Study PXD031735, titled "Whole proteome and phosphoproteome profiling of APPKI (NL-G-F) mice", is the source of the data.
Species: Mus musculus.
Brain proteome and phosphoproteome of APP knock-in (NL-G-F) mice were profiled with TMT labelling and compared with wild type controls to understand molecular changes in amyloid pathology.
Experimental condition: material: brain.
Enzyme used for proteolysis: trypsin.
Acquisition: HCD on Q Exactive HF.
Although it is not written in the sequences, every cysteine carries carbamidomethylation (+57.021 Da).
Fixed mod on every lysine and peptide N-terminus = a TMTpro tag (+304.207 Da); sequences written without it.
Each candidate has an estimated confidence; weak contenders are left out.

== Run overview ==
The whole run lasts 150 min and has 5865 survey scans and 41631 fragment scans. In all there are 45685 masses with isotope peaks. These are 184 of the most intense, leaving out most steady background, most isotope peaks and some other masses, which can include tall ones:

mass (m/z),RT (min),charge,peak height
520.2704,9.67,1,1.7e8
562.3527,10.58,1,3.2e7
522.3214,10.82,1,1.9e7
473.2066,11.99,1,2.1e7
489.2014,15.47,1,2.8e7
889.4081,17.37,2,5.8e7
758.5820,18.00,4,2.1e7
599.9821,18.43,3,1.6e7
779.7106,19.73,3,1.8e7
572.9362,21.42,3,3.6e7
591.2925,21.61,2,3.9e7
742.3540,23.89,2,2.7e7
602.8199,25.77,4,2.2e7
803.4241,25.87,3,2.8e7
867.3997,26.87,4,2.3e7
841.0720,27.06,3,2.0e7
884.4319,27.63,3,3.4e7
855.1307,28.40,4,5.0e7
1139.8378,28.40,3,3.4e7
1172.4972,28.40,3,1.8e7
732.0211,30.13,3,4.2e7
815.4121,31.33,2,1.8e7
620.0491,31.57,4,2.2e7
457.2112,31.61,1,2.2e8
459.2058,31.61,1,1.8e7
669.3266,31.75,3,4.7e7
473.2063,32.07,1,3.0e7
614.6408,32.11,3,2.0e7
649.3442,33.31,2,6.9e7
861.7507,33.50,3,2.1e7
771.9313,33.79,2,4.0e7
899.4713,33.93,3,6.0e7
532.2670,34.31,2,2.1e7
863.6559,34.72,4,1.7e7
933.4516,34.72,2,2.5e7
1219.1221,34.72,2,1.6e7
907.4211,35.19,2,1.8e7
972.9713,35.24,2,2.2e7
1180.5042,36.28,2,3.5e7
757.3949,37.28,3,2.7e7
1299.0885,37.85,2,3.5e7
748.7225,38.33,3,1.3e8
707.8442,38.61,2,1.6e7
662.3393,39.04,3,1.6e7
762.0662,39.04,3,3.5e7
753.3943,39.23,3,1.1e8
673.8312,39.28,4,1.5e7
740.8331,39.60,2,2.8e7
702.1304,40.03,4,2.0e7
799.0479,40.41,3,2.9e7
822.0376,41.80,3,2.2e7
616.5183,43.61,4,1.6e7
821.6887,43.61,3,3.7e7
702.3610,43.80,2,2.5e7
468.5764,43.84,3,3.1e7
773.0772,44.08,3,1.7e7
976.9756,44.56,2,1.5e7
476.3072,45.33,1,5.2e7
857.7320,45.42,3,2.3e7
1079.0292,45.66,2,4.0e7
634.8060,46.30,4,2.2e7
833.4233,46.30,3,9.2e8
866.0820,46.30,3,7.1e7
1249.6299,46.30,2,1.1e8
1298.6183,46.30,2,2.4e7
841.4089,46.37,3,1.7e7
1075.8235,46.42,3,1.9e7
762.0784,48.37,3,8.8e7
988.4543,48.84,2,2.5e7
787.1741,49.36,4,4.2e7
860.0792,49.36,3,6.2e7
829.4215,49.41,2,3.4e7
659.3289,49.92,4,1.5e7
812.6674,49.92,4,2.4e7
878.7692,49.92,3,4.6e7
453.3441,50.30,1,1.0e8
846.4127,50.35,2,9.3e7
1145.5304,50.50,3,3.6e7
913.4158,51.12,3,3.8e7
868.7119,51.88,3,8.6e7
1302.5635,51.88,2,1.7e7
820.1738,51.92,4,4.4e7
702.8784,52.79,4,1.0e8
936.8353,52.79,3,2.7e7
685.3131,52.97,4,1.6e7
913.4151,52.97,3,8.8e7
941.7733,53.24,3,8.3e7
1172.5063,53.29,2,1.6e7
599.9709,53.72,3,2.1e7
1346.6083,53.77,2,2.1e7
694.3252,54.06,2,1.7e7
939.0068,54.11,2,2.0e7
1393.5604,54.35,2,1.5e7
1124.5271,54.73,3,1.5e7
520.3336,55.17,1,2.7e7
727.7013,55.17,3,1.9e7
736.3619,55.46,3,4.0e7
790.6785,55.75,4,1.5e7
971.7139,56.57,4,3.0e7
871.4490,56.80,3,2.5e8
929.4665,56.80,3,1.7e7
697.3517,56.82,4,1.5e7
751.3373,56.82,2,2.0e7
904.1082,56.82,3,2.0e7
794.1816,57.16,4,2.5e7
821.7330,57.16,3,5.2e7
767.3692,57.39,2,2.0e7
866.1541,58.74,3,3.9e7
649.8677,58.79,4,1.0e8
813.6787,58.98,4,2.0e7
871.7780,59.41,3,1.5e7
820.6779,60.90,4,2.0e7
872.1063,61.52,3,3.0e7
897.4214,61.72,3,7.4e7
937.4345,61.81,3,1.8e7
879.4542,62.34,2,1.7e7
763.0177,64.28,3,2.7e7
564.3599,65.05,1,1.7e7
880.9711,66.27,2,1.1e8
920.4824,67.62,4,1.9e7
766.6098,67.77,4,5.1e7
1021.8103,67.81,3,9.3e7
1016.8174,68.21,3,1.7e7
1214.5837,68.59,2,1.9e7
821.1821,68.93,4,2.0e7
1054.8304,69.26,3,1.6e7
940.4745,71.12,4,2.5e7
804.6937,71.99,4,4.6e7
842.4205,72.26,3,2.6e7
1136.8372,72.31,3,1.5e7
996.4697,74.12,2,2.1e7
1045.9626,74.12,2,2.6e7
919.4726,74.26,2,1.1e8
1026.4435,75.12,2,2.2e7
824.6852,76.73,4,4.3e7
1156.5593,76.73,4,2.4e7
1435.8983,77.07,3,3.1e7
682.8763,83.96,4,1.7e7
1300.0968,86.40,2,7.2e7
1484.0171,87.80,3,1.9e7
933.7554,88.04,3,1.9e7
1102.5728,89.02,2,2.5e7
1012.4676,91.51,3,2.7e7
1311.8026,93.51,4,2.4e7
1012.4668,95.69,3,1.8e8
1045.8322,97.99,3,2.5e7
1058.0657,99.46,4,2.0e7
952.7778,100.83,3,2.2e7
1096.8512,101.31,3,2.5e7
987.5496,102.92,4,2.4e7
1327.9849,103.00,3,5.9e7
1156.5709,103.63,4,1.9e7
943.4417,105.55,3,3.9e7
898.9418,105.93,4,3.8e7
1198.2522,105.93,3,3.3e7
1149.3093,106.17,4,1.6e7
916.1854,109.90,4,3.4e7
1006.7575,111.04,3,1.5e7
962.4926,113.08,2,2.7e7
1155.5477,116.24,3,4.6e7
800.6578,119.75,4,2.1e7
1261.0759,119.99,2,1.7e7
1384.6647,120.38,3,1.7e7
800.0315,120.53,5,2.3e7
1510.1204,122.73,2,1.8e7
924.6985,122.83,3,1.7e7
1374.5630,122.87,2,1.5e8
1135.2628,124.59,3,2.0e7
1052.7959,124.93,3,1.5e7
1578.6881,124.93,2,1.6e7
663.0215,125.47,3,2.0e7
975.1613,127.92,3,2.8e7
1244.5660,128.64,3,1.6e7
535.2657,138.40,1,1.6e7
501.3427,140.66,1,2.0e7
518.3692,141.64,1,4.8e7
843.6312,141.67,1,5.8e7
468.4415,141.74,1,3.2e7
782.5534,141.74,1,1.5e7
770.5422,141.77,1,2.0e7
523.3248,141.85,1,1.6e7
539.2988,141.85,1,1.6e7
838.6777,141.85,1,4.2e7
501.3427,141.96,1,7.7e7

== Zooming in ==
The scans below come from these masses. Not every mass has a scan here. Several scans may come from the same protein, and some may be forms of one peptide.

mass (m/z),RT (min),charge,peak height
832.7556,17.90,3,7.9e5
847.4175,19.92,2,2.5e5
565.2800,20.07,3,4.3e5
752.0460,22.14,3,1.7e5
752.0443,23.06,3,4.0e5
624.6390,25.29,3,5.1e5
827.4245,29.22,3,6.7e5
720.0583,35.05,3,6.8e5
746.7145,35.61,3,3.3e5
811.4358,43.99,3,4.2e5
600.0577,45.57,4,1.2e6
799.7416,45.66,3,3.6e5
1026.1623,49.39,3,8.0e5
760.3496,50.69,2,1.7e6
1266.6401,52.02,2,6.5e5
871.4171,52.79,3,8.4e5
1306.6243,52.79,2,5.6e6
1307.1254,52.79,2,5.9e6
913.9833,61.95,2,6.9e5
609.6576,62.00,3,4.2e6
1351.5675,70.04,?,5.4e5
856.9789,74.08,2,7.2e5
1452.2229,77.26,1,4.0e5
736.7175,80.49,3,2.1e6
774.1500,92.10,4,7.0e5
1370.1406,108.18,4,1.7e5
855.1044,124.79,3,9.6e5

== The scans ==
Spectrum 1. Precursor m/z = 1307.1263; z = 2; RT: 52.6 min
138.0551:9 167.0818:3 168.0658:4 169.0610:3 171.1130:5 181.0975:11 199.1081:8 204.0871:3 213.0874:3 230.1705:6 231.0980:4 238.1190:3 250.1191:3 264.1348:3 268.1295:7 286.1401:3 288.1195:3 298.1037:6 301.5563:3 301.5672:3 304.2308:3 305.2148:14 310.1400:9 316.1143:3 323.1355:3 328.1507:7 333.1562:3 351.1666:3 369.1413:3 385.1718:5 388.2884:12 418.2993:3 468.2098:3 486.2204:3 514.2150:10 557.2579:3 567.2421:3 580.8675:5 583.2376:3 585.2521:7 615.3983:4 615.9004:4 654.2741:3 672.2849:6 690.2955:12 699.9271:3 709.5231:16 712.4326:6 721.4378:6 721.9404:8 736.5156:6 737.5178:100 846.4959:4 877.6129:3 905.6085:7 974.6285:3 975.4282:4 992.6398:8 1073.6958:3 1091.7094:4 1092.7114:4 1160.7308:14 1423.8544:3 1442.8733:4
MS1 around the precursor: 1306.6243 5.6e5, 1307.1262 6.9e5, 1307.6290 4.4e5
What each peak is:
- y7, 690.30
- y10, 975.43
- b1, 737.52
- b3, 905.61
- b4, 992.64
- b5, 1091.71
- y3-H2O, 288.12
- y7-H2O, 672.28
- b4-H2O, 974.63
- b5-H2O, 1073.70
- b6-H3PO4, 1160.73
- a1, 709.52
- a3, 877.61
- int(PT-CO), 171.11
- int(PT-H2O), 181.10
- int(PT), 199.11
- int(TE-H2O), 213.09
- int(TE), 231.10
- int(PTS-H2O), 268.13
- int(PTS), 286.14
- int(EGE-H2O), 298.10
- int(PTE-H2O), 310.14
- int(EGE), 316.11
- int(PTE), 328.15
- int(PTEG), 385.17
- int(PTEGE), 514.22
- int(PTEGEA), 585.25
- tag ion, 305.21
- b5 M+1, 1092.71
ID: KPASVS[+79.9663]PTT[+79.9663]PTSPTEGEAS picked at isotope +1 - 70%; or KPASVS[+79.9663]PT[+79.9663]TPTSPTEGEAS picked at isotope +1 - 10%; or KPASVS[+79.9663]PTTPTS[+79.9663]PTEGEAS picked at isotope +1 - 10%; or anything else - 10%
The fragments leave the site open.
From: Cytoplasmic dynein 1 light intermediate chain 1 (Dync1li1, Q8R1Q8)

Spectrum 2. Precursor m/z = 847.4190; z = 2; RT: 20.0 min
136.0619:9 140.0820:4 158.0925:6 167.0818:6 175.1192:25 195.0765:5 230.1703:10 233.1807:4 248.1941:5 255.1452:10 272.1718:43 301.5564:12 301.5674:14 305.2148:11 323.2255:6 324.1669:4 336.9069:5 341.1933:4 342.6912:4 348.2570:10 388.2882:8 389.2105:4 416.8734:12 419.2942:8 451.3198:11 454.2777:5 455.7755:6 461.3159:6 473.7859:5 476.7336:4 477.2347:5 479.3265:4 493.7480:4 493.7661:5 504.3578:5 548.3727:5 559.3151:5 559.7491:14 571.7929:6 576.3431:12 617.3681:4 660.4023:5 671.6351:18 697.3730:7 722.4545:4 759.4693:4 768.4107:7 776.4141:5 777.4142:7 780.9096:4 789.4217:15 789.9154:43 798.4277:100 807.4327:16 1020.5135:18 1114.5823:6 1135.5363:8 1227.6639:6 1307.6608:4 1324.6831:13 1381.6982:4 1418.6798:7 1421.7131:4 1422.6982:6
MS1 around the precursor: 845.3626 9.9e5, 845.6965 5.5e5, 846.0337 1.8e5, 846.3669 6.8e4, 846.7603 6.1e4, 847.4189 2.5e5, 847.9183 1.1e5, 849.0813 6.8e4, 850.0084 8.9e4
What each peak is:
- y1, 175.12
- y2, 272.17
- y9^2+, 559.75
- b1, 461.32
- b2, 576.34
- b7^2+, 571.79
- y1-NH3, 158.09
- y2-NH3, 255.15
- y3-H3PO4, 341.19
- y4-H3PO4, 454.28
- y9-H3PO4, 1020.51
- y10-H3PO4, 1135.54
- b2-NH3, 559.32
- b9-H3PO4, 1324.68
- precursor-H3PO4^2+, 798.43
- tag ion, 305.21
ID: RDSTYSQLS[+79.9663]PR - 99%
From: Protein phosphatase 1 regulatory subunit 29 (Elfn2, Q68FM6)

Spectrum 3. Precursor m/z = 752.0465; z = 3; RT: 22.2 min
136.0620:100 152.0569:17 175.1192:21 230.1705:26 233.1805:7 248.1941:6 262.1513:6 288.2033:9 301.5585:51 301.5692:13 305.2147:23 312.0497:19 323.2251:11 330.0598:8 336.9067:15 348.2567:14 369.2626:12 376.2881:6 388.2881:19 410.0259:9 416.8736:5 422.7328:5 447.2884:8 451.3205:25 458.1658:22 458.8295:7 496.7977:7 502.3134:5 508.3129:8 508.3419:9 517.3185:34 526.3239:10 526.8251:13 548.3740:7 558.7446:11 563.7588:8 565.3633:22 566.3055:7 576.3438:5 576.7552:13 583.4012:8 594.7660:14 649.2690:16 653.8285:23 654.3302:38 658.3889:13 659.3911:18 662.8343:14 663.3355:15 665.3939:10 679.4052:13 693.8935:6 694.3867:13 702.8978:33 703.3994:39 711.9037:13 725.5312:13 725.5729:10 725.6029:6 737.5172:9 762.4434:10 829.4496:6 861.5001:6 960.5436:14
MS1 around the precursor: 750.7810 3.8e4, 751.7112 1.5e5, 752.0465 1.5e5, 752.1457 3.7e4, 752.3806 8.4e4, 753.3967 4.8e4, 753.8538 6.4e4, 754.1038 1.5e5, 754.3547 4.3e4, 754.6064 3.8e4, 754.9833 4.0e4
What each peak is:
- y1, 451.32
- y2, 508.34
- y3, 565.36
- y4, 679.41
- b1, 737.52
- b1^2+, 369.26
- y5-CH4SO, 762.44
- y7-CH4SO, 960.54
- y8-NH3^2+, 594.77
- b3-H3PO4^2+, 447.29
- b5-H3PO4^2+, 566.31
- tag ion, 305.21
ID: KSS[+79.9663]GT[+79.9663]PTM[+15.9949]NGGK picked at isotope +1 - 45%; or KS[+79.9663]SGT[+79.9663]PTM[+15.9949]NGGK picked at isotope +1 - 15%; or KSS[+79.9663]GTPT[+79.9663]M[+15.9949]NGGK picked at isotope +1 - 10%; or anything else - 30%
The fragments leave the site open.
From: Fibroblast growth factor 12 (Fgf12, P61329), if the peptide is right

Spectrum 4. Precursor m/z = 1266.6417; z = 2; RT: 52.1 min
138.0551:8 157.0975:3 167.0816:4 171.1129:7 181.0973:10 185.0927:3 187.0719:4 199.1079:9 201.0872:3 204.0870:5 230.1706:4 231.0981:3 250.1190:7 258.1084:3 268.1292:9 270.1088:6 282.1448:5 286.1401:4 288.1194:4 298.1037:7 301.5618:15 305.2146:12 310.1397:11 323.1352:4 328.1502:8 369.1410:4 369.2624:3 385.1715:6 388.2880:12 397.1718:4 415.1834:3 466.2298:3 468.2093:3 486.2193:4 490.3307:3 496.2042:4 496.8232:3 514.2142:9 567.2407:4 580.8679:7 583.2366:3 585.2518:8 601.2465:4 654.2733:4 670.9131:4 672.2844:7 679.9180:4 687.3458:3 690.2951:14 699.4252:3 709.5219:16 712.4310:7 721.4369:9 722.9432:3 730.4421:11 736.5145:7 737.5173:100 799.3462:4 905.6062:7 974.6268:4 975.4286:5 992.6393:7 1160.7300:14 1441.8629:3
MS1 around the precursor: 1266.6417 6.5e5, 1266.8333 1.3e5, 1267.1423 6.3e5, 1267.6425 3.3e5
What each peak is:
- y7, 690.30
- y10, 975.43
- b1, 737.52
- b3, 905.61
- b4, 992.64
- y3-H2O, 288.12
- y7-H2O, 672.28
- b4-H2O, 974.63
- b6-H3PO4, 1160.73
- b9-H3PO4^2+, 730.44
- a1, 709.52
- int(GEA), 258.11
- int(PTS-H2O), 268.13
- int(PTS), 286.14
- int(PTE-H2O), 310.14
- int(PTE), 328.15
- int(PTEG), 385.17
- int(SPTE), 415.18
- int(PTEGE), 514.21
- int(PTEGEA), 585.25
- tag ion, 305.21
ID: KPASVS[+79.9663]PTTPTSPTEGEAS - 90%
From: Cytoplasmic dynein 1 light intermediate chain 1 (Dync1li1, Q8R1Q8)

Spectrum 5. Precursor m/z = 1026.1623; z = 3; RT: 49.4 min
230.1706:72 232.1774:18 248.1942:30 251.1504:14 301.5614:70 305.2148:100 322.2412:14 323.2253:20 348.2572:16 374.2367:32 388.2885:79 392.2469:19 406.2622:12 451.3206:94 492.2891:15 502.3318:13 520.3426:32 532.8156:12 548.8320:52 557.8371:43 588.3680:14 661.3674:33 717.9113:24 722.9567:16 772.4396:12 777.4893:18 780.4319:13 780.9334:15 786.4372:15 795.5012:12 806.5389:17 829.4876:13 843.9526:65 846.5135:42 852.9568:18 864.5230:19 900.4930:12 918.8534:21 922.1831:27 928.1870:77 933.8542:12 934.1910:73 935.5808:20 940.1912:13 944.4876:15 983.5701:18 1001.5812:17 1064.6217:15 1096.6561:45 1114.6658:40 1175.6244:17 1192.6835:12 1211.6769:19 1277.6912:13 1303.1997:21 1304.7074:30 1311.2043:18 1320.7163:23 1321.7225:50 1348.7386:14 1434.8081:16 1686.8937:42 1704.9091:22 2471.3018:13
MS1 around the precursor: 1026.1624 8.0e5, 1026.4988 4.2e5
What each peak is:
- y1, 451.32
- y2-H3PO4, 520.34
- y4-H3PO4, 777.49
- y5-H3PO4, 944.49
- b2-H3PO4, 806.54
- b3-H3PO4, 935.58
- b4-H3PO4, 1064.62
- b4-H3PO4^2+, 532.82
- b5-H3PO4, 1192.68
- b6-H3PO4, 1321.72
- b6-H3PO4^2+, 661.37
- b7-H3PO4, 1434.81
- b7-H3PO4^2+, 717.91
- b8-H3PO4^2+, 786.44
- b9-H3PO4, 1686.89
- b9-H3PO4^2+, 843.95
- b10-H3PO4^2+, 900.49
- tag ion, 305.21
ID: S[+79.9663]KEEQELHDIHS[+79.9663]TRS[+79.9663]K - 70%; or anything else - 30%
From: Neuronal membrane glycoprotein M6-a (Gpm6a, P35802), if the peptide is right

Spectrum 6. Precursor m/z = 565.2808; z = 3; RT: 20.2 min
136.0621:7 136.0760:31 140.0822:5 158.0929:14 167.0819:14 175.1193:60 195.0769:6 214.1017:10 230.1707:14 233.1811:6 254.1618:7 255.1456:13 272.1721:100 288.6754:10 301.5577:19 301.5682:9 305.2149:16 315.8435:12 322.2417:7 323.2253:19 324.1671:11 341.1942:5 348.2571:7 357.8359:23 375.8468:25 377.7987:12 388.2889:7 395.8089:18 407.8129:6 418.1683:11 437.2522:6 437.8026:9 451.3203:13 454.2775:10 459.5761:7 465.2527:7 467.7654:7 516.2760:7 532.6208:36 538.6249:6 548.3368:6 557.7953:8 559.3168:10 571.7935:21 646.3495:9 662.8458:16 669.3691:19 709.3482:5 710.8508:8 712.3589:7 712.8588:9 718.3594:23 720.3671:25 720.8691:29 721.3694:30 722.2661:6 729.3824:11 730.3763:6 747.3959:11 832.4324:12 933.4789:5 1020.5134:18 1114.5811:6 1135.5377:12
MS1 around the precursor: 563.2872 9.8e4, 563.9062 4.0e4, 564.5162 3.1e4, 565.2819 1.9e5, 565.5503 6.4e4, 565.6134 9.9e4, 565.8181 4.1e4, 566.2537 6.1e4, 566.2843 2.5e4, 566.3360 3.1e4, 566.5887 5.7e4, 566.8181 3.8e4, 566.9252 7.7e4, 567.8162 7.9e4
The same neutral mass as scan 2, in a different charge state and at about the same time. Recurring here: that scan's b7^2+, y1 and y2.
What each peak is:
- y1, 175.12
- y2, 272.17
- b2^2+, 288.68
- b7^2+, 571.79
- y1-NH3, 158.09
- y2-H2O, 254.16
- y2-NH3, 255.15
- y3-H3PO4, 341.19
- y4-H3PO4, 454.28
- y6-H3PO4, 669.37
- y7-H3PO4, 832.43
- y8-H3PO4, 933.48
- y9-H3PO4, 1020.51
- y10-H3PO4, 1135.54
- b2-NH3, 559.32
- b3-NH3, 646.35
- b4-NH3, 747.40
- b9-H3PO4^2+, 662.85
- a2, 548.34
- precursor-H3PO4^3+, 532.62
- Imm-Y, 136.08
- tag ion, 305.21
ID: RDSTYSQLS[+79.9663]PR - 99%
From: Protein phosphatase 1 regulatory subunit 29 (Elfn2, Q68FM6)

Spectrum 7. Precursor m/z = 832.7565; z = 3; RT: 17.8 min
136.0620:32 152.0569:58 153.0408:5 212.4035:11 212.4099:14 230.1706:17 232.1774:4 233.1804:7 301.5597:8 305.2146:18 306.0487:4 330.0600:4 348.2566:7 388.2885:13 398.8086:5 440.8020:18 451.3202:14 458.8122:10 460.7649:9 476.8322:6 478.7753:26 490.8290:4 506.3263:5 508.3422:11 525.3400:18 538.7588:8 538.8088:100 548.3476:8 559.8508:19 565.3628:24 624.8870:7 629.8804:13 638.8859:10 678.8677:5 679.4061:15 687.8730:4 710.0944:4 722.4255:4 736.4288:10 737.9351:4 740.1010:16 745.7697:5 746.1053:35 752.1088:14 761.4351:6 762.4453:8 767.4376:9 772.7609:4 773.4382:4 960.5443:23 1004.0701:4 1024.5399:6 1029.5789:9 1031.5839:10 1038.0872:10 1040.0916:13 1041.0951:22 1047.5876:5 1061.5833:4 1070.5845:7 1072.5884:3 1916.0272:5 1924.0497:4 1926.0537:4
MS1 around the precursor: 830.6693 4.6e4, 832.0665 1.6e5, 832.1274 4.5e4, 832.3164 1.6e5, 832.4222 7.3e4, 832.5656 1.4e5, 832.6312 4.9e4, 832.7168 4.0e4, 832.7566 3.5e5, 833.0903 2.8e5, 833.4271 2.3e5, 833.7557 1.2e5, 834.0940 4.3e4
What each peak is:
- y1, 451.32
- y2, 508.34
- y3, 565.36
- y4, 679.41
- y7, 1024.54
- b2, 548.35
- b3^2+, 490.83
- y5-CH4SO, 762.45
- y7-CH4SO, 960.54
- b4-H3PO4^2+, 525.34
- b7-H3PO4^2+, 687.87
- tag ion, 305.21
ID: SRKS[+79.9663]SGT[+79.9663]PTM[+15.9949]NGGK - 65%; or SRKS[+79.9663]S[+79.9663]GTPTM[+15.9949]NGGK - 20%; or anything else - 15%
The fragments leave the site open.
From: Fibroblast growth factor 12 (Fgf12, P61329)

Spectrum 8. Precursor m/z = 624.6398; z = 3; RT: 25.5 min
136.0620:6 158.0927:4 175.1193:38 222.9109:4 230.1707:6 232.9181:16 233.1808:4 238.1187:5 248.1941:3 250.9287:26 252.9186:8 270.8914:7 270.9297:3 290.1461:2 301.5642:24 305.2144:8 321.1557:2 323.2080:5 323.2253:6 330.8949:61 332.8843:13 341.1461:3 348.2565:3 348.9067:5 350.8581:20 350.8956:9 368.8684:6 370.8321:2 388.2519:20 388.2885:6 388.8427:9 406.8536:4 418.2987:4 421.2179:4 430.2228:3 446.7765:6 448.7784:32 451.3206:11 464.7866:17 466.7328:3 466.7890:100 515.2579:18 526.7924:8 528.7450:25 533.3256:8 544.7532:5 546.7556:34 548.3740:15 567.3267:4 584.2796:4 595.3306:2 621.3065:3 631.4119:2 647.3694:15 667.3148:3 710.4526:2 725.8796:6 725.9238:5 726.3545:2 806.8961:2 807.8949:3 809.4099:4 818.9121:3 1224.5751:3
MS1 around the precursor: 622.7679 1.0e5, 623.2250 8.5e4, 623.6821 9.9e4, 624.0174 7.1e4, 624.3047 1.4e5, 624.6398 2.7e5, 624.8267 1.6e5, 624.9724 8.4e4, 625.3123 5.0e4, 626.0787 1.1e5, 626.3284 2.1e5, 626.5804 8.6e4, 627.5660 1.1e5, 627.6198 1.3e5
What each peak is:
- y1, 175.12
- y2, 290.15
- y4, 515.26
- b1, 418.30
- b2, 533.33
- b3, 647.37
- b8^2+, 595.33
- y1-NH3, 158.09
- y5-H3PO4, 584.28
- y7-H3PO4^2+, 421.22
- tag ion, 305.21
ID: LDNVGETRS[+79.9663]PQDR picked at isotope +1 - 90%
From: Voltage-gated delayed rectifier potassium channel KCNH1 (Kcnh1, Q60603)

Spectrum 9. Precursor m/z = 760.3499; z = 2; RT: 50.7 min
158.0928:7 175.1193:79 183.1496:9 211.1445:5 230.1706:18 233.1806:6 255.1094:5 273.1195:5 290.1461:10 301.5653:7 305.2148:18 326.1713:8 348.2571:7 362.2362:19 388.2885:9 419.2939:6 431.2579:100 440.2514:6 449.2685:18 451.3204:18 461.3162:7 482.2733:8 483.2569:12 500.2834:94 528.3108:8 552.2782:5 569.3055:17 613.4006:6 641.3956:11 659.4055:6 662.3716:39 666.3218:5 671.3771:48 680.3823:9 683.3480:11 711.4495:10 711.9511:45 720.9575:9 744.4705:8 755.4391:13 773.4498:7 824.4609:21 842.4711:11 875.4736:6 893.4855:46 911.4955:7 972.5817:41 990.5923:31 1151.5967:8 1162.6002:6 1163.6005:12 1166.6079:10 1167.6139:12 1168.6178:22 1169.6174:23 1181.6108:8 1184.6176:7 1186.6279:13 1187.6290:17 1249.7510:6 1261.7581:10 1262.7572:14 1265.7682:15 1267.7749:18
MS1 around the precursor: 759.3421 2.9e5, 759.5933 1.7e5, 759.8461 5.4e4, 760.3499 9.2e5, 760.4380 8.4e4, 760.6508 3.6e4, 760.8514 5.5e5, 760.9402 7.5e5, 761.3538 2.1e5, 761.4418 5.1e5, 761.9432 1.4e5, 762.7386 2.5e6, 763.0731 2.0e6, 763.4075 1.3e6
What each peak is:
- y1, 175.12
- y2, 290.15
- y4, 500.28
- b1, 362.24
- y1-NH3, 158.09
- y2-NH3, 273.12
- y4-H2O, 482.27
- y4-NH3, 483.26
- y5-H3PO4, 569.31
- y6-H3PO4, 683.35
- y8-H3PO4, 893.49
- b2-H3PO4, 431.26
- b3-H3PO4, 528.31
- b4-H3PO4, 641.40
- b5-H3PO4, 755.44
- int(PLD), 326.17
- tag ion, 305.21
ID: GS[+79.9663]PLNS[+79.9663]PLDR - 99%
From: Protein phosphatase 1 regulatory subunit 29 (Elfn2, Q68FM6)

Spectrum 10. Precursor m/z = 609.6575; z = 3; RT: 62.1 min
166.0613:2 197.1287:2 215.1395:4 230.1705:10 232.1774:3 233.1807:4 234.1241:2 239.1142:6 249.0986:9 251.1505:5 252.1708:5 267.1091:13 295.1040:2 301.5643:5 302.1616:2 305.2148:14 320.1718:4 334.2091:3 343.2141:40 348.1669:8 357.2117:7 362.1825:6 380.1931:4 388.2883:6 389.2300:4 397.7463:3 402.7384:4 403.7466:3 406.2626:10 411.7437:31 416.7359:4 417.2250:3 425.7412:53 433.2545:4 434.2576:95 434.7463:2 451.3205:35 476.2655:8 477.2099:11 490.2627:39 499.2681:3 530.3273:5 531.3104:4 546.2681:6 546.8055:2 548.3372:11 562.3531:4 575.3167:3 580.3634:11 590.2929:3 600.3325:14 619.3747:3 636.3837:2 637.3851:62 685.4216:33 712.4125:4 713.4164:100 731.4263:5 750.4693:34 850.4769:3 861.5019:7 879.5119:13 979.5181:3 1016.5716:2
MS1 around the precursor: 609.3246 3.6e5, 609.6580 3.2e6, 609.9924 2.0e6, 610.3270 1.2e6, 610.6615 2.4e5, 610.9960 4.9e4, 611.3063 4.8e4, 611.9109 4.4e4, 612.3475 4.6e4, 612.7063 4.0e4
What each peak is:
- y1, 451.32
- y2, 580.36
- y3, 637.39
- y4, 750.47
- y5, 879.51
- y6, 1016.57
- b1, 434.26
- b2, 531.31
- y2-H2O, 562.35
- y3-H2O, 619.37
- y5-H2O, 861.50
- b3-H3PO4, 600.33
- b4-H3PO4, 713.42
- b5-H3PO4, 850.48
- b5-H3PO4^2+, 425.74
- b6-H3PO4, 979.52
- b6-H3PO4^2+, 490.26
- b7-H3PO4^2+, 546.81
- b8-H3PO4^2+, 575.32
- a1, 406.26
- int(HE-CO), 239.11
- int(HE-H2O), 249.10
- int(LH), 251.15
- int(HE), 267.11
- int(LHE-H2O), 362.18
- int(LHE), 380.19
- tag ion, 305.21
ID: EPS[+79.9663]LHEIGEK - 99%
From: Fibroblast growth factor 12 (Fgf12, P61329)

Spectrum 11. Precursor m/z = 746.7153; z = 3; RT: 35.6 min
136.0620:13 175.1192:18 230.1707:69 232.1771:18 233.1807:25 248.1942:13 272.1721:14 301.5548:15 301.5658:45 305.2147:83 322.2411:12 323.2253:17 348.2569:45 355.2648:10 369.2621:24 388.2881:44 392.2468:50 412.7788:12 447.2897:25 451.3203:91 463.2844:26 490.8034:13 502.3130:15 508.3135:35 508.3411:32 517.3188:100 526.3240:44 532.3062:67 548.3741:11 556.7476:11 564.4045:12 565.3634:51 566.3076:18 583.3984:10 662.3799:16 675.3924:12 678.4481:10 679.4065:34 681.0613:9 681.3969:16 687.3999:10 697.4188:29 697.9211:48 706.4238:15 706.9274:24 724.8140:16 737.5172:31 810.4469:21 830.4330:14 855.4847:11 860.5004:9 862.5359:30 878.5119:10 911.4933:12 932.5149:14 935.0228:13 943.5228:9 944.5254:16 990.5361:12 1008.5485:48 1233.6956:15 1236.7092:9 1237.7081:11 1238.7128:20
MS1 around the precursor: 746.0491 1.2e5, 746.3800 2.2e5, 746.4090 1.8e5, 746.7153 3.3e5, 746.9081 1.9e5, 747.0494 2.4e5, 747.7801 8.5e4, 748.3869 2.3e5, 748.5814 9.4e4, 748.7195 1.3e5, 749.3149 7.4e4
What each peak is:
- y1, 451.32
- y2, 508.34
- y3, 565.36
- y4, 679.41
- y5, 810.45
- y6, 911.49
- y7, 1008.55
- b1, 737.52
- b1^2+, 369.26
- b2^2+, 412.78
- y4-NH3, 662.38
- y7-H2O, 990.54
- b3-H3PO4^2+, 447.29
- b5-H3PO4^2+, 566.31
- tag ion, 305.21
ID: KSS[+79.9663]GT[+79.9663]PTMNGGK picked at isotope +1 - 95%
From: Fibroblast growth factor 12 (Fgf12, P61329)

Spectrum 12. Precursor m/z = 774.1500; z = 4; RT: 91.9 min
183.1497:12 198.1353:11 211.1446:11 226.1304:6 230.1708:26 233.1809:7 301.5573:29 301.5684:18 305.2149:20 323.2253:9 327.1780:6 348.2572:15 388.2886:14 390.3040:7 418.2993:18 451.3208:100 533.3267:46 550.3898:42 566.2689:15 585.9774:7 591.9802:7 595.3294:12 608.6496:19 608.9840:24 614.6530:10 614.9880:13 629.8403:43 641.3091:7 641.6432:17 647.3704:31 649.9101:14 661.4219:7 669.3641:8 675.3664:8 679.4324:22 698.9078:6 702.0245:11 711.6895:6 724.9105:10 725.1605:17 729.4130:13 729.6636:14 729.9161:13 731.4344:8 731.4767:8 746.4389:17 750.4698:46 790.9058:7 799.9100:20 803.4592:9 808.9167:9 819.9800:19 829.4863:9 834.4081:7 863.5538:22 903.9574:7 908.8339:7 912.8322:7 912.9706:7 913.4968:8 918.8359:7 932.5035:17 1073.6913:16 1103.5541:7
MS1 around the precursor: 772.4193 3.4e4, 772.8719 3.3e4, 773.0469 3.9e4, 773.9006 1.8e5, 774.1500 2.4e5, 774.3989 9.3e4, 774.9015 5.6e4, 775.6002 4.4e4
What each peak is:
- y1, 451.32
- y2, 550.39
- y3, 679.43
- y4, 750.47
- y5, 863.55
- y7, 1073.69
- b1, 418.30
- b2, 533.33
- b3, 647.37
- b4, 746.44
- b5, 803.46
- b6, 932.50
- b8^2+, 595.33
- y3-H2O, 661.42
- y9-H3PO4^2+, 649.91
- y12-H3PO4^2+, 819.98
- b4-NH3, 729.41
- b9-H3PO4^2+, 629.84
- b12-H3PO4^2+, 799.91
- a1, 390.30
- int(PI-CO), 183.15
- int(PI), 211.14
- tag ion, 305.21
ID: LDNVGETRS[+79.9663]PQDRS[+79.9663]PILAEVK picked at isotope +1 - 99%
From: Voltage-gated delayed rectifier potassium channel KCNH1 (Kcnh1, Q60603)

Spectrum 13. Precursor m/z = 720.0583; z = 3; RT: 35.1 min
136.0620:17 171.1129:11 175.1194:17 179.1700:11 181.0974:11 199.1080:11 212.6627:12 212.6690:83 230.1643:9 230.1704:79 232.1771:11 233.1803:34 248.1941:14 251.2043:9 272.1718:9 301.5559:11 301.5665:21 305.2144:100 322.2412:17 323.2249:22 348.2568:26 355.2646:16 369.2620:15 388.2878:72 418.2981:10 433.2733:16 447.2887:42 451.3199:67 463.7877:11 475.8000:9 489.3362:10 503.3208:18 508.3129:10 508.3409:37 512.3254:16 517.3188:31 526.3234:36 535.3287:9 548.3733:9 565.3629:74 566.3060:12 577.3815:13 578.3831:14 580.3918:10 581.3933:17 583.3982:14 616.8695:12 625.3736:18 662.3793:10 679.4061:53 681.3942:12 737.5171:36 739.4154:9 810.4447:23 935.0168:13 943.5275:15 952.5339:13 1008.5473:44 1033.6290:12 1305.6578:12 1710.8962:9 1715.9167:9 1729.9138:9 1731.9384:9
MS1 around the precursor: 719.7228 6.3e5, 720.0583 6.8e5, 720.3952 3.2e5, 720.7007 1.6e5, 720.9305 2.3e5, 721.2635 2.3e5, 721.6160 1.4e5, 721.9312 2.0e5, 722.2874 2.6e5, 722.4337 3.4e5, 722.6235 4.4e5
What each peak is:
- y1, 451.32
- y2, 508.34
- y3, 565.36
- y4, 679.41
- y5, 810.44
- y7, 1008.55
- b1, 737.52
- b1^2+, 369.26
- y4-NH3, 662.38
- b3-H3PO4^2+, 447.29
- b4-H3PO4^2+, 475.80
- b5-H3PO4^2+, 526.32
- b5-H2O^2+, 566.31
- b7-H3PO4^2+, 625.37
- tag ion, 305.21
ID: KSS[+79.9663]GTPTMNGGK picked at isotope +1 - 85%; or KS[+79.9663]SGTPTMNGGK picked at isotope +1 - 10%
The fragments leave the site open.
From: Fibroblast growth factor 12 (Fgf12, P61329)

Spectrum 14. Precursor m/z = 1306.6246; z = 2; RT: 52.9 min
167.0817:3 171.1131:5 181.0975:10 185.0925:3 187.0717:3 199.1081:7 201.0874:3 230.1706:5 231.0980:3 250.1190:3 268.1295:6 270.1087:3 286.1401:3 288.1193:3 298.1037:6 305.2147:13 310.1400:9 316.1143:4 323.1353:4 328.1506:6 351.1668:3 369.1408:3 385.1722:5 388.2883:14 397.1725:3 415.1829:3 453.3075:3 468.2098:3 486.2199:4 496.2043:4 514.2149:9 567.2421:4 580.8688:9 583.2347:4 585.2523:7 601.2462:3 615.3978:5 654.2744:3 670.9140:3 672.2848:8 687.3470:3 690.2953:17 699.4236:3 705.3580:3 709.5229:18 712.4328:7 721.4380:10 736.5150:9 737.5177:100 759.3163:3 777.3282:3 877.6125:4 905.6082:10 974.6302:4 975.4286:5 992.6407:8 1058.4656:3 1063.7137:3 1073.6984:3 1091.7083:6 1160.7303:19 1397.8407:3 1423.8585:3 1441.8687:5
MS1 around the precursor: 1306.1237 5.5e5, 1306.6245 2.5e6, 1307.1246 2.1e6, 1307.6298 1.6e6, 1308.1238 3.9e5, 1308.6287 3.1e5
Relative to scan 4, this peptide measures about 79.97 Da heavier. Recurring here: that scan's b1, b3, b4, y7 and y10.
What each peak is:
- y7, 690.30
- y8, 777.33
- y10, 975.43
- b1, 737.52
- b3, 905.61
- b4, 992.64
- b5, 1091.71
- y3-H2O, 288.12
- y7-H2O, 672.28
- y8-H2O, 759.32
- y11-H3PO4, 1058.47
- b4-H2O, 974.63
- b5-H2O, 1073.70
- b6-H3PO4, 1160.73
- a1, 709.52
- a3, 877.61
- a5, 1063.71
- int(SP-H2O), 167.08
- int(PT-CO), 171.11
- int(PT-H2O), 181.10
- int(SP), 185.09
- int(EG), 187.07
- int(PT), 199.11
- int(EA), 201.09
- int(TE), 231.10
- int(PTS-H2O), 268.13
- int(PTS), 286.14
- int(EGE-H2O), 298.10
- int(PTE-H2O), 310.14
- int(EGE), 316.11
- int(PTE), 328.15
- int(PTEG), 385.17
- int(SPTE), 415.18
- int(PTEGE), 514.21
- int(PTEGEA), 585.25
- tag ion, 305.21
ID: KPASVS[+79.9663]PTT[+79.9663]PTSPTEGEAS - 90%; or KPASVS[+79.9663]PT[+79.9663]TPTSPTEGEAS - 5%
The fragments leave the site open.
From: Cytoplasmic dynein 1 light intermediate chain 1 (Dync1li1, Q8R1Q8)

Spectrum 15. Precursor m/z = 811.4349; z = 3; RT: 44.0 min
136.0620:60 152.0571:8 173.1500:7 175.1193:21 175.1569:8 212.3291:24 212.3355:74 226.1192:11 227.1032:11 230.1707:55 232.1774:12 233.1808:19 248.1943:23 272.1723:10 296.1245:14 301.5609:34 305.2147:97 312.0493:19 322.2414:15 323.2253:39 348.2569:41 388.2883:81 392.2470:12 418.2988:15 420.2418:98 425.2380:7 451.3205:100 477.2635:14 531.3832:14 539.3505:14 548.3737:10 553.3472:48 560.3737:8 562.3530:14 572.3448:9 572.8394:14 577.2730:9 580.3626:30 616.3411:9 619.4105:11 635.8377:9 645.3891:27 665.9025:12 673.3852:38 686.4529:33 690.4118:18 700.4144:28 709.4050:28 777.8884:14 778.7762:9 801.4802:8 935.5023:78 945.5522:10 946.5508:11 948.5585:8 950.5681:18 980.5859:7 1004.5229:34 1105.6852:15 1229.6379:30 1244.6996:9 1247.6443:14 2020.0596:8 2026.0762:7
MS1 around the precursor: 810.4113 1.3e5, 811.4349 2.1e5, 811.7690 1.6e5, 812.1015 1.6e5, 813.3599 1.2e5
What each peak is:
- y1, 451.32
- y2, 580.36
- y3, 709.41
- y5, 935.50
- b1, 420.24
- b2, 477.26
- b4, 673.39
- b5, 1105.69
- b5^2+, 553.35
- b7^2+, 665.90
- y2-H2O, 562.35
- y6-H3PO4, 1004.52
- y8-H3PO4, 1229.64
- b8-H3PO4^2+, 700.41
- a1, 392.25
- a4, 645.39
- precursor-H3PO4^3+, 778.78
- int(GPVK), 686.45
- tag ion, 305.21
ID: DGPVKPQS[+79.9663]PEEEK - 99%
From: Zinc transporter SLC39A7 (Slc39a7, Q31125)

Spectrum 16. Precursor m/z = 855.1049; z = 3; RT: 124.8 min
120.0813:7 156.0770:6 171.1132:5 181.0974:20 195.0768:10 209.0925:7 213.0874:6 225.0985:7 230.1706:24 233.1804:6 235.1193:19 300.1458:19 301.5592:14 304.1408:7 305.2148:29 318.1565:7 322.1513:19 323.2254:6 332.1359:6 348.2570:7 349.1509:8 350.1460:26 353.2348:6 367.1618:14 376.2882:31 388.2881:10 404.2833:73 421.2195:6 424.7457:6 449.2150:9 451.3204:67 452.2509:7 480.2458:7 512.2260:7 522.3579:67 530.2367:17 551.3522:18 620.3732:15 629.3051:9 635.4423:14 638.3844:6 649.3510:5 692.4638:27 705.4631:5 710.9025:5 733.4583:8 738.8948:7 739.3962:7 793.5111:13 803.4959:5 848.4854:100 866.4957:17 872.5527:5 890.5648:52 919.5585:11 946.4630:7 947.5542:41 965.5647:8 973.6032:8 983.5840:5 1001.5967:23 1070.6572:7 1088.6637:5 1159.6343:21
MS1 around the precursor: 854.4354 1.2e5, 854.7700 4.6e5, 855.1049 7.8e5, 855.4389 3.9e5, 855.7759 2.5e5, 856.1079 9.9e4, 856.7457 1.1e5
What each peak is:
- y1, 451.32
- y2, 522.36
- y3, 635.44
- y4, 692.46
- y5, 793.51
- y6, 890.56
- b1, 404.28
- b2, 551.35
- b5, 946.46
- y6-H2O, 872.55
- y7-H3PO4, 973.60
- y8-H3PO4, 1070.66
- b3-H3PO4, 620.37
- b4-H3PO4, 733.46
- b5-H3PO4, 848.49
- b6-H3PO4, 947.55
- b8-H3PO4, 1159.63
- a1, 376.29
- int(GL), 171.11
- int(PD), 213.09
- int(HP), 235.12
- int(PDH), 350.15
- int(VPDH), 449.22
- Imm-F, 120.08
- tag ion, 305.21
ID: VFS[+79.9663]LDVPDHPT[+79.9663]PTGLAK picked at isotope +1 - 99%
From: Protein phosphatase 1 regulatory subunit 29 (Elfn2, Q68FM6)

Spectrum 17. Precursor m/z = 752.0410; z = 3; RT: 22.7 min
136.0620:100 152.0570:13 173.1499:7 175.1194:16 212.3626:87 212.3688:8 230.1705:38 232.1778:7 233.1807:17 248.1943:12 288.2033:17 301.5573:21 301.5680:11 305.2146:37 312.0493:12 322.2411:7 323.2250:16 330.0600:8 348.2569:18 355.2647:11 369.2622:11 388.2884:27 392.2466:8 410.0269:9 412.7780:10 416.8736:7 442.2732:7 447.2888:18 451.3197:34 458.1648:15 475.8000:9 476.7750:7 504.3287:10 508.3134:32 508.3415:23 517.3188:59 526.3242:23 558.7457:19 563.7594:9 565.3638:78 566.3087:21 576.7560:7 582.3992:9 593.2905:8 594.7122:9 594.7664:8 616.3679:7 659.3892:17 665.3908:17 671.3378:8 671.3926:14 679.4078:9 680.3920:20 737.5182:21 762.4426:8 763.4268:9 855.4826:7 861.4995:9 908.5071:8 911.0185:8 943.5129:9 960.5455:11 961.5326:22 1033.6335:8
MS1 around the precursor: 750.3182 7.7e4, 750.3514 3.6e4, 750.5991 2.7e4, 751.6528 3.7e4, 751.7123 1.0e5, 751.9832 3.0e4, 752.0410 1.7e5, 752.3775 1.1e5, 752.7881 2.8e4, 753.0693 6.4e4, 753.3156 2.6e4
What each peak is:
- y1, 451.32
- y2, 508.34
- y3, 565.36
- y4, 680.39
- b1, 737.52
- b1^2+, 369.26
- b2^2+, 412.78
- y5-CH4SO, 763.43
- y8-H2O^2+, 594.77
- b3-H3PO4^2+, 447.29
- b4-H3PO4^2+, 475.80
- b5-H3PO4^2+, 526.32
- b5-H2O^2+, 566.31
- tag ion, 305.21
ID: KSS[+79.9663]GTPT[+79.9663]M[+15.9949]N[+0.9840]GGK - 85%; or anything else - 15%
From: Fibroblast growth factor 12 (Fgf12, P61329)

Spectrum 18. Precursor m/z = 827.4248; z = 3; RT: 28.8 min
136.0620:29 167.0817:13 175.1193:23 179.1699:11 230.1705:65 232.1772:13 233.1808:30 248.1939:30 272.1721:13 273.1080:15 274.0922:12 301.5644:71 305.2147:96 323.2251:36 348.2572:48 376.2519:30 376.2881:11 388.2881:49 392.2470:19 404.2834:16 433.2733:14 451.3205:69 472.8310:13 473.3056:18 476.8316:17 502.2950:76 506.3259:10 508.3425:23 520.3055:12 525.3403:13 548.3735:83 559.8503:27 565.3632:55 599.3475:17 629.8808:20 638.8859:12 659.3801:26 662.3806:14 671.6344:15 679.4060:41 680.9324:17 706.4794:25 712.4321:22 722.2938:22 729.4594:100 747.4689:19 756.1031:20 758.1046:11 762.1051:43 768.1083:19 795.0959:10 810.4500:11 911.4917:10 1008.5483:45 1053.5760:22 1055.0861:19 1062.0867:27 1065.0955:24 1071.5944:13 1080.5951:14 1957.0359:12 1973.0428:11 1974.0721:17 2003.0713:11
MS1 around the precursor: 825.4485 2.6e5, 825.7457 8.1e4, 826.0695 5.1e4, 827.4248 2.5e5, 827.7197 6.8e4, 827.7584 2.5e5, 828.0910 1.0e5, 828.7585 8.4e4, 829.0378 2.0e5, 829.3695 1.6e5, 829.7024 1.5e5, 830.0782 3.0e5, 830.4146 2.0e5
Compared with scan 17, the neutral mass is about 226.15 Da heavier. Recurring here: that scan's y1, y2 and y3.
What each peak is:
- y1, 451.32
- y2, 508.34
- y3, 565.36
- y4, 679.41
- y5, 810.45
- y6, 911.49
- y7, 1008.55
- b1, 392.25
- y4-NH3, 662.38
- b4-H3PO4^2+, 525.34
- tag ion, 305.21
ID: SRKS[+79.9663]SGT[+79.9663]PTMNGGK - 65%; or SRKS[+79.9663]S[+79.9663]GTPTMNGGK - 25%; or S[+79.9663]RKSSGT[+79.9663]PTMNGGK - 5%
The fragments leave the site open.
From: Fibroblast growth factor 12 (Fgf12, P61329)

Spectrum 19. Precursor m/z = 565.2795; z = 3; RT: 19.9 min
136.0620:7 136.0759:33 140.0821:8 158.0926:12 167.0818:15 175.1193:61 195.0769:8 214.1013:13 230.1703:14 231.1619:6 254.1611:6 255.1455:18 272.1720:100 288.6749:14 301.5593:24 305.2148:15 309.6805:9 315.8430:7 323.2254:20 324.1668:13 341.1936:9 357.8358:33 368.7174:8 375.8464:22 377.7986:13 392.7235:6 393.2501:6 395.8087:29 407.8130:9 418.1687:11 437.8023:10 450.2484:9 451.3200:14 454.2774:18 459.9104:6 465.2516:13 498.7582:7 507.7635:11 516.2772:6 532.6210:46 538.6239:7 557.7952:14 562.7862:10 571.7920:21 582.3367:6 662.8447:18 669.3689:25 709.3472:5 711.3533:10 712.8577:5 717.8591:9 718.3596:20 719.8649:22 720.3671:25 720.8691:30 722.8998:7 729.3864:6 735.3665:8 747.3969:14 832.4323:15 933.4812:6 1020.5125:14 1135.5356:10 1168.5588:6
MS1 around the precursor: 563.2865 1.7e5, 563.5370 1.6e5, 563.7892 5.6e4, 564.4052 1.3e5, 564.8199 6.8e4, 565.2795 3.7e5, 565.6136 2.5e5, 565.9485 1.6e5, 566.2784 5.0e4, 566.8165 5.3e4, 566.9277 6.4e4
The same precursor as scan 6 and at about the same time. Shared peaks include scan 6's b2^2+, b7^2+, y1 and y2.
What each peak is:
- y1, 175.12
- y2, 272.17
- b1^2+, 231.16
- b2^2+, 288.67
- b6^2+, 507.76
- b7^2+, 571.79
- y1-NH3, 158.09
- y2-H2O, 254.16
- y2-NH3, 255.15
- y3-H3PO4, 341.19
- y4-H3PO4, 454.28
- y5-H3PO4, 582.34
- y6-H3PO4, 669.37
- y7-H3PO4, 832.43
- y8-H3PO4, 933.48
- y9-H3PO4, 1020.51
- y10-H3PO4, 1135.54
- b4-NH3, 747.40
- b6-H2O^2+, 498.76
- b7-H2O^2+, 562.79
- b9-H3PO4^2+, 662.84
- precursor-H3PO4^3+, 532.62
- Imm-Y, 136.08
- tag ion, 305.21
ID: RDSTYSQLS[+79.9663]PR - 99%
From: Protein phosphatase 1 regulatory subunit 29 (Elfn2, Q68FM6)

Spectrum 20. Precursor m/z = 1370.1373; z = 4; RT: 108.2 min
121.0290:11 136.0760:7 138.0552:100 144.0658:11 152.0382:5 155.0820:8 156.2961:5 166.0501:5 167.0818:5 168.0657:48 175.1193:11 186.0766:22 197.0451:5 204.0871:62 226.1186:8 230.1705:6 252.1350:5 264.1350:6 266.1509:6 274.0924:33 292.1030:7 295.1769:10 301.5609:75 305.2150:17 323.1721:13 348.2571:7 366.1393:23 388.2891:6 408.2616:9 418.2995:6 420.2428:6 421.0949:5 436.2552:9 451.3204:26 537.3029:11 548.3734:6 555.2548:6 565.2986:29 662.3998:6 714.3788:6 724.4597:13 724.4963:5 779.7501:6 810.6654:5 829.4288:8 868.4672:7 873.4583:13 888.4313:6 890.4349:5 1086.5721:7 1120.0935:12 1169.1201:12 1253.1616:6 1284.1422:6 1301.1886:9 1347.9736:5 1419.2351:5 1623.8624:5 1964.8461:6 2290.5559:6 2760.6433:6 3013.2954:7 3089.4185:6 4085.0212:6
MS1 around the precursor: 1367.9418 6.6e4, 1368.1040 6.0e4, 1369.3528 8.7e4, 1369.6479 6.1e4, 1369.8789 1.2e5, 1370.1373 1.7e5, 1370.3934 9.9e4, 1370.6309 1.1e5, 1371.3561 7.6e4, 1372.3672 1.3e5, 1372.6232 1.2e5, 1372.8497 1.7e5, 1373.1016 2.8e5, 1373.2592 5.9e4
What each peak is: none
ID: unassigned

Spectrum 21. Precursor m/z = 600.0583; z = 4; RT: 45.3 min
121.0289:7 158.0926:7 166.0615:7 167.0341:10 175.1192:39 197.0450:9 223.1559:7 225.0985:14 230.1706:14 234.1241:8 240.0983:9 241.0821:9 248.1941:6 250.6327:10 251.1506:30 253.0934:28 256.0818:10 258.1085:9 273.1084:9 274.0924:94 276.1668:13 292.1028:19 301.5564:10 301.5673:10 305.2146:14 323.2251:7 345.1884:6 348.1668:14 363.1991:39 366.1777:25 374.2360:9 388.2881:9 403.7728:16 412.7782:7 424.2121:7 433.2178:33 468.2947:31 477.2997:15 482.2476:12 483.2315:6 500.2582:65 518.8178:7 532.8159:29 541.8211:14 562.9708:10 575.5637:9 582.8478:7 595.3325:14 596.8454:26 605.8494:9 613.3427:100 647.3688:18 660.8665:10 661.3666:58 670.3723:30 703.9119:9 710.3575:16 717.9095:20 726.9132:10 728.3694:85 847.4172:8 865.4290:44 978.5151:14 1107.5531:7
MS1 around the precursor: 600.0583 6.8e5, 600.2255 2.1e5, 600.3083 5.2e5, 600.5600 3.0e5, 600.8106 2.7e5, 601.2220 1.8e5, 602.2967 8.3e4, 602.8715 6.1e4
What each peak is:
- y1, 175.12
- y2, 276.17
- y3, 363.20
- y4, 500.26
- y4^2+, 250.63
- y5, 613.34
- y6, 728.37
- y7, 865.43
- y7^2+, 433.22
- y8, 978.52
- y9, 1107.55
- b6^2+, 710.36
- y1-NH3, 158.09
- y3-H2O, 345.19
- y4-H2O, 482.25
- y4-NH3, 483.23
- y5-H2O, 595.33
- y7-H2O, 847.42
- y7-H2O^2+, 424.21
- b2-H3PO4^2+, 403.77
- b3-H3PO4^2+, 468.29
- b4-H3PO4^2+, 532.82
- b5-H3PO4^2+, 596.85
- b6-H3PO4^2+, 661.37
- b7-H3PO4^2+, 717.91
- precursor-H3PO4^4+, 575.56
- int(LH-CO), 223.16
- int(HS), 225.10
- int(EQ-H2O), 240.10
- int(LH), 251.15
- int(HD), 253.09
- int(EQ), 258.11
- int(LHD), 366.18
- tag ion, 305.21
ID: S[+79.9663]KEEQELHDIHSTR - 99%
From: Neuronal membrane glycoprotein M6-a (Gpm6a, P35802)

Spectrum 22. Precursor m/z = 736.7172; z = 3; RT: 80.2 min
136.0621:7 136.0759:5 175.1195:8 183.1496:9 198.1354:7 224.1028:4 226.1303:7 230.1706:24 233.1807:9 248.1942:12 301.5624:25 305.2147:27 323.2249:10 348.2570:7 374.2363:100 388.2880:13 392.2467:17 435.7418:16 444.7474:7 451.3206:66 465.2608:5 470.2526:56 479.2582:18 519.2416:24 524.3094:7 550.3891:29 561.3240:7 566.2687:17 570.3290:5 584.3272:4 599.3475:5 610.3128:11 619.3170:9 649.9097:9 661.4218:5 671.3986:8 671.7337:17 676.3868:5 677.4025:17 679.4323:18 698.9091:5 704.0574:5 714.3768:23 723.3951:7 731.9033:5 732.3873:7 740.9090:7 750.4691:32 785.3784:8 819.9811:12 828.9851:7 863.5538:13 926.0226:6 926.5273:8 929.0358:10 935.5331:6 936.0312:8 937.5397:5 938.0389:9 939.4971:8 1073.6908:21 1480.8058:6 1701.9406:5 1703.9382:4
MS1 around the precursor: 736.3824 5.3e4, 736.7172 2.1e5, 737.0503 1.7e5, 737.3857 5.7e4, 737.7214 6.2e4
What each peak is:
- y1, 451.32
- y2, 550.39
- y3, 679.43
- y4, 750.47
- y5, 863.55
- y7, 1073.69
- y3-H2O, 661.42
- y9-H3PO4^2+, 649.91
- y12-H3PO4^2+, 819.98
- b3-H3PO4, 599.35
- b4-H3PO4, 714.38
- b5-H3PO4^2+, 435.74
- b6-H3PO4^2+, 519.24
- precursor-H3PO4^3+, 704.06
- int(PILAE), 524.31
- tag ion, 305.21
ID: S[+79.9663]PQDRS[+79.9663]PILAEVK - 99%
From: Voltage-gated delayed rectifier potassium channel KCNH1 (Kcnh1, Q60603)

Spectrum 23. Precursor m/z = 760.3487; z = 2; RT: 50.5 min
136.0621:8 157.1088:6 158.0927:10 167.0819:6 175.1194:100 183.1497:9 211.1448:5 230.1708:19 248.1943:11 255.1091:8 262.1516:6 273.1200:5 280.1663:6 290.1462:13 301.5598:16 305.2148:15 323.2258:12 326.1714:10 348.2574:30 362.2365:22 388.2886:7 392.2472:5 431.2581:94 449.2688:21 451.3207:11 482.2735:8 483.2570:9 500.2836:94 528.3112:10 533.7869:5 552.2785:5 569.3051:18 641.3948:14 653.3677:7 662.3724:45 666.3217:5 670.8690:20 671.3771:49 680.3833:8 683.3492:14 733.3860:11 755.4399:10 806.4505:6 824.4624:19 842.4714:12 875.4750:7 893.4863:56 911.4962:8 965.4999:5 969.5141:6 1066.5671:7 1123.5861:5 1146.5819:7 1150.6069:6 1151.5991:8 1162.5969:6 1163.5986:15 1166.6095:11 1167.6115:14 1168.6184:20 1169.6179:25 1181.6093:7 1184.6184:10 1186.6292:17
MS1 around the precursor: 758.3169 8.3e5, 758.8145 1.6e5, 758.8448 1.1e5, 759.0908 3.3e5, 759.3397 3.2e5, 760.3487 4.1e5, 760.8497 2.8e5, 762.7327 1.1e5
The same precursor as scan 9 and at about the same time. Shared peaks include that scan's b1, y1, y2 and y4.
What each peak is:
- y1, 175.12
- y2, 290.15
- y4, 500.28
- b1, 362.24
- y1-H2O, 157.11
- y1-NH3, 158.09
- y2-NH3, 273.12
- y4-H2O, 482.27
- y4-NH3, 483.26
- y5-H3PO4, 569.31
- y6-H3PO4, 683.35
- y8-H3PO4, 893.49
- b2-H3PO4, 431.26
- b3-H3PO4, 528.31
- b4-H3PO4, 641.39
- b5-H3PO4, 755.44
- int(PL-CO), 183.15
- int(PL), 211.14
- int(PLD), 326.17
- tag ion, 305.21
ID: GS[+79.9663]PLNS[+79.9663]PLDR - 99%
From: Protein phosphatase 1 regulatory subunit 29 (Elfn2, Q68FM6)

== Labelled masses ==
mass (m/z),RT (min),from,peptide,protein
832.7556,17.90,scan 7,SRKS[+79.9663]SGT[+79.9663]PTM[+15.9949]NGGK (site uncertain),Fgf12
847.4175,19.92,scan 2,RDSTYSQLS[+79.9663]PR,Elfn2
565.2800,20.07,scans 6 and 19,RDSTYSQLS[+79.9663]PR,Elfn2
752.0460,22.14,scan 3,KSS[+79.9663]GT[+79.9663]PTM[+15.9949]NGGK picked at isotope +1 (only a guess),"Fgf12, if the peptide is right"
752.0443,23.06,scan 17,KSS[+79.9663]GTPT[+79.9663]M[+15.9949]N[+0.9840]GGK,Fgf12
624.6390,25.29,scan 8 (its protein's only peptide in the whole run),LDNVGETRS[+79.9663]PQDR picked at isotope +1,Kcnh1 (rests on one peptide)
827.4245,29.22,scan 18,SRKS[+79.9663]SGT[+79.9663]PTMNGGK (site uncertain),Fgf12
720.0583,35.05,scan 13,KSS[+79.9663]GTPTMNGGK picked at isotope +1 (site uncertain),Fgf12
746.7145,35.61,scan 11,KSS[+79.9663]GT[+79.9663]PTMNGGK picked at isotope +1,Fgf12
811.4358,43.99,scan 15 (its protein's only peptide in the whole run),DGPVKPQS[+79.9663]PEEEK,Slc39a7 (rests on one peptide)
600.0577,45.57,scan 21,S[+79.9663]KEEQELHDIHSTR,Gpm6a
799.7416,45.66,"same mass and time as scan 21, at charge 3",S[+79.9663]KEEQELHDIHSTR,Gpm6a
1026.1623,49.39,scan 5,S[+79.9663]KEEQELHDIHS[+79.9663]TRS[+79.9663]K (uncertain),"Gpm6a, if the peptide is right"
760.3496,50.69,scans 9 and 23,GS[+79.9663]PLNS[+79.9663]PLDR,Elfn2
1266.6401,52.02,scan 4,KPASVS[+79.9663]PTTPTSPTEGEAS,Dync1li1
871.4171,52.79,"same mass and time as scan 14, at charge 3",KPASVS[+79.9663]PTT[+79.9663]PTSPTEGEAS (site uncertain),Dync1li1
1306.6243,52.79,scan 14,KPASVS[+79.9663]PTT[+79.9663]PTSPTEGEAS (site uncertain),Dync1li1
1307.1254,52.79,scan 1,KPASVS[+79.9663]PTT[+79.9663]PTSPTEGEAS picked at isotope +1 (site uncertain),Dync1li1
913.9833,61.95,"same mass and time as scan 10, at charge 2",EPS[+79.9663]LHEIGEK,Fgf12
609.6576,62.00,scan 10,EPS[+79.9663]LHEIGEK,Fgf12
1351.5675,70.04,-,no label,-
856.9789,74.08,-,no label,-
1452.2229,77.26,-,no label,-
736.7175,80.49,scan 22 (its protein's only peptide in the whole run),S[+79.9663]PQDRS[+79.9663]PILAEVK,Kcnh1 (rests on one peptide)
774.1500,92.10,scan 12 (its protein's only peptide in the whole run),LDNVGETRS[+79.9663]PQDRS[+79.9663]PILAEVK picked at isotope +1,Kcnh1 (rests on one peptide)
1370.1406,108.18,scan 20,no label,-
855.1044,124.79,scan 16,VFS[+79.9663]LDVPDHPT[+79.9663]PTGLAK picked at isotope +1,Elfn2

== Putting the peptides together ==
- Scans 2, 6, 9, 16, 19 and 23: 3 peptides of Protein phosphatase 1 regulatory subunit 29 (Elfn2, Q68FM6). These scans cover residues 645-661, 670-679 and 742-752 of its 823 residues.
- Scans 7, 10, 11, 13, 17 and 18: 3 peptides of Fibroblast growth factor 12 (Fgf12, P61329). These scans cover residues 210-219 and 223-236 of its 243 residues. Scan 3 may belong here too.
- Scans 8, 12 and 22: 3 peptides of Voltage-gated delayed rectifier potassium channel KCNH1 (Kcnh1, Q60603). These scans cover residues 891-911 of its 989 residues.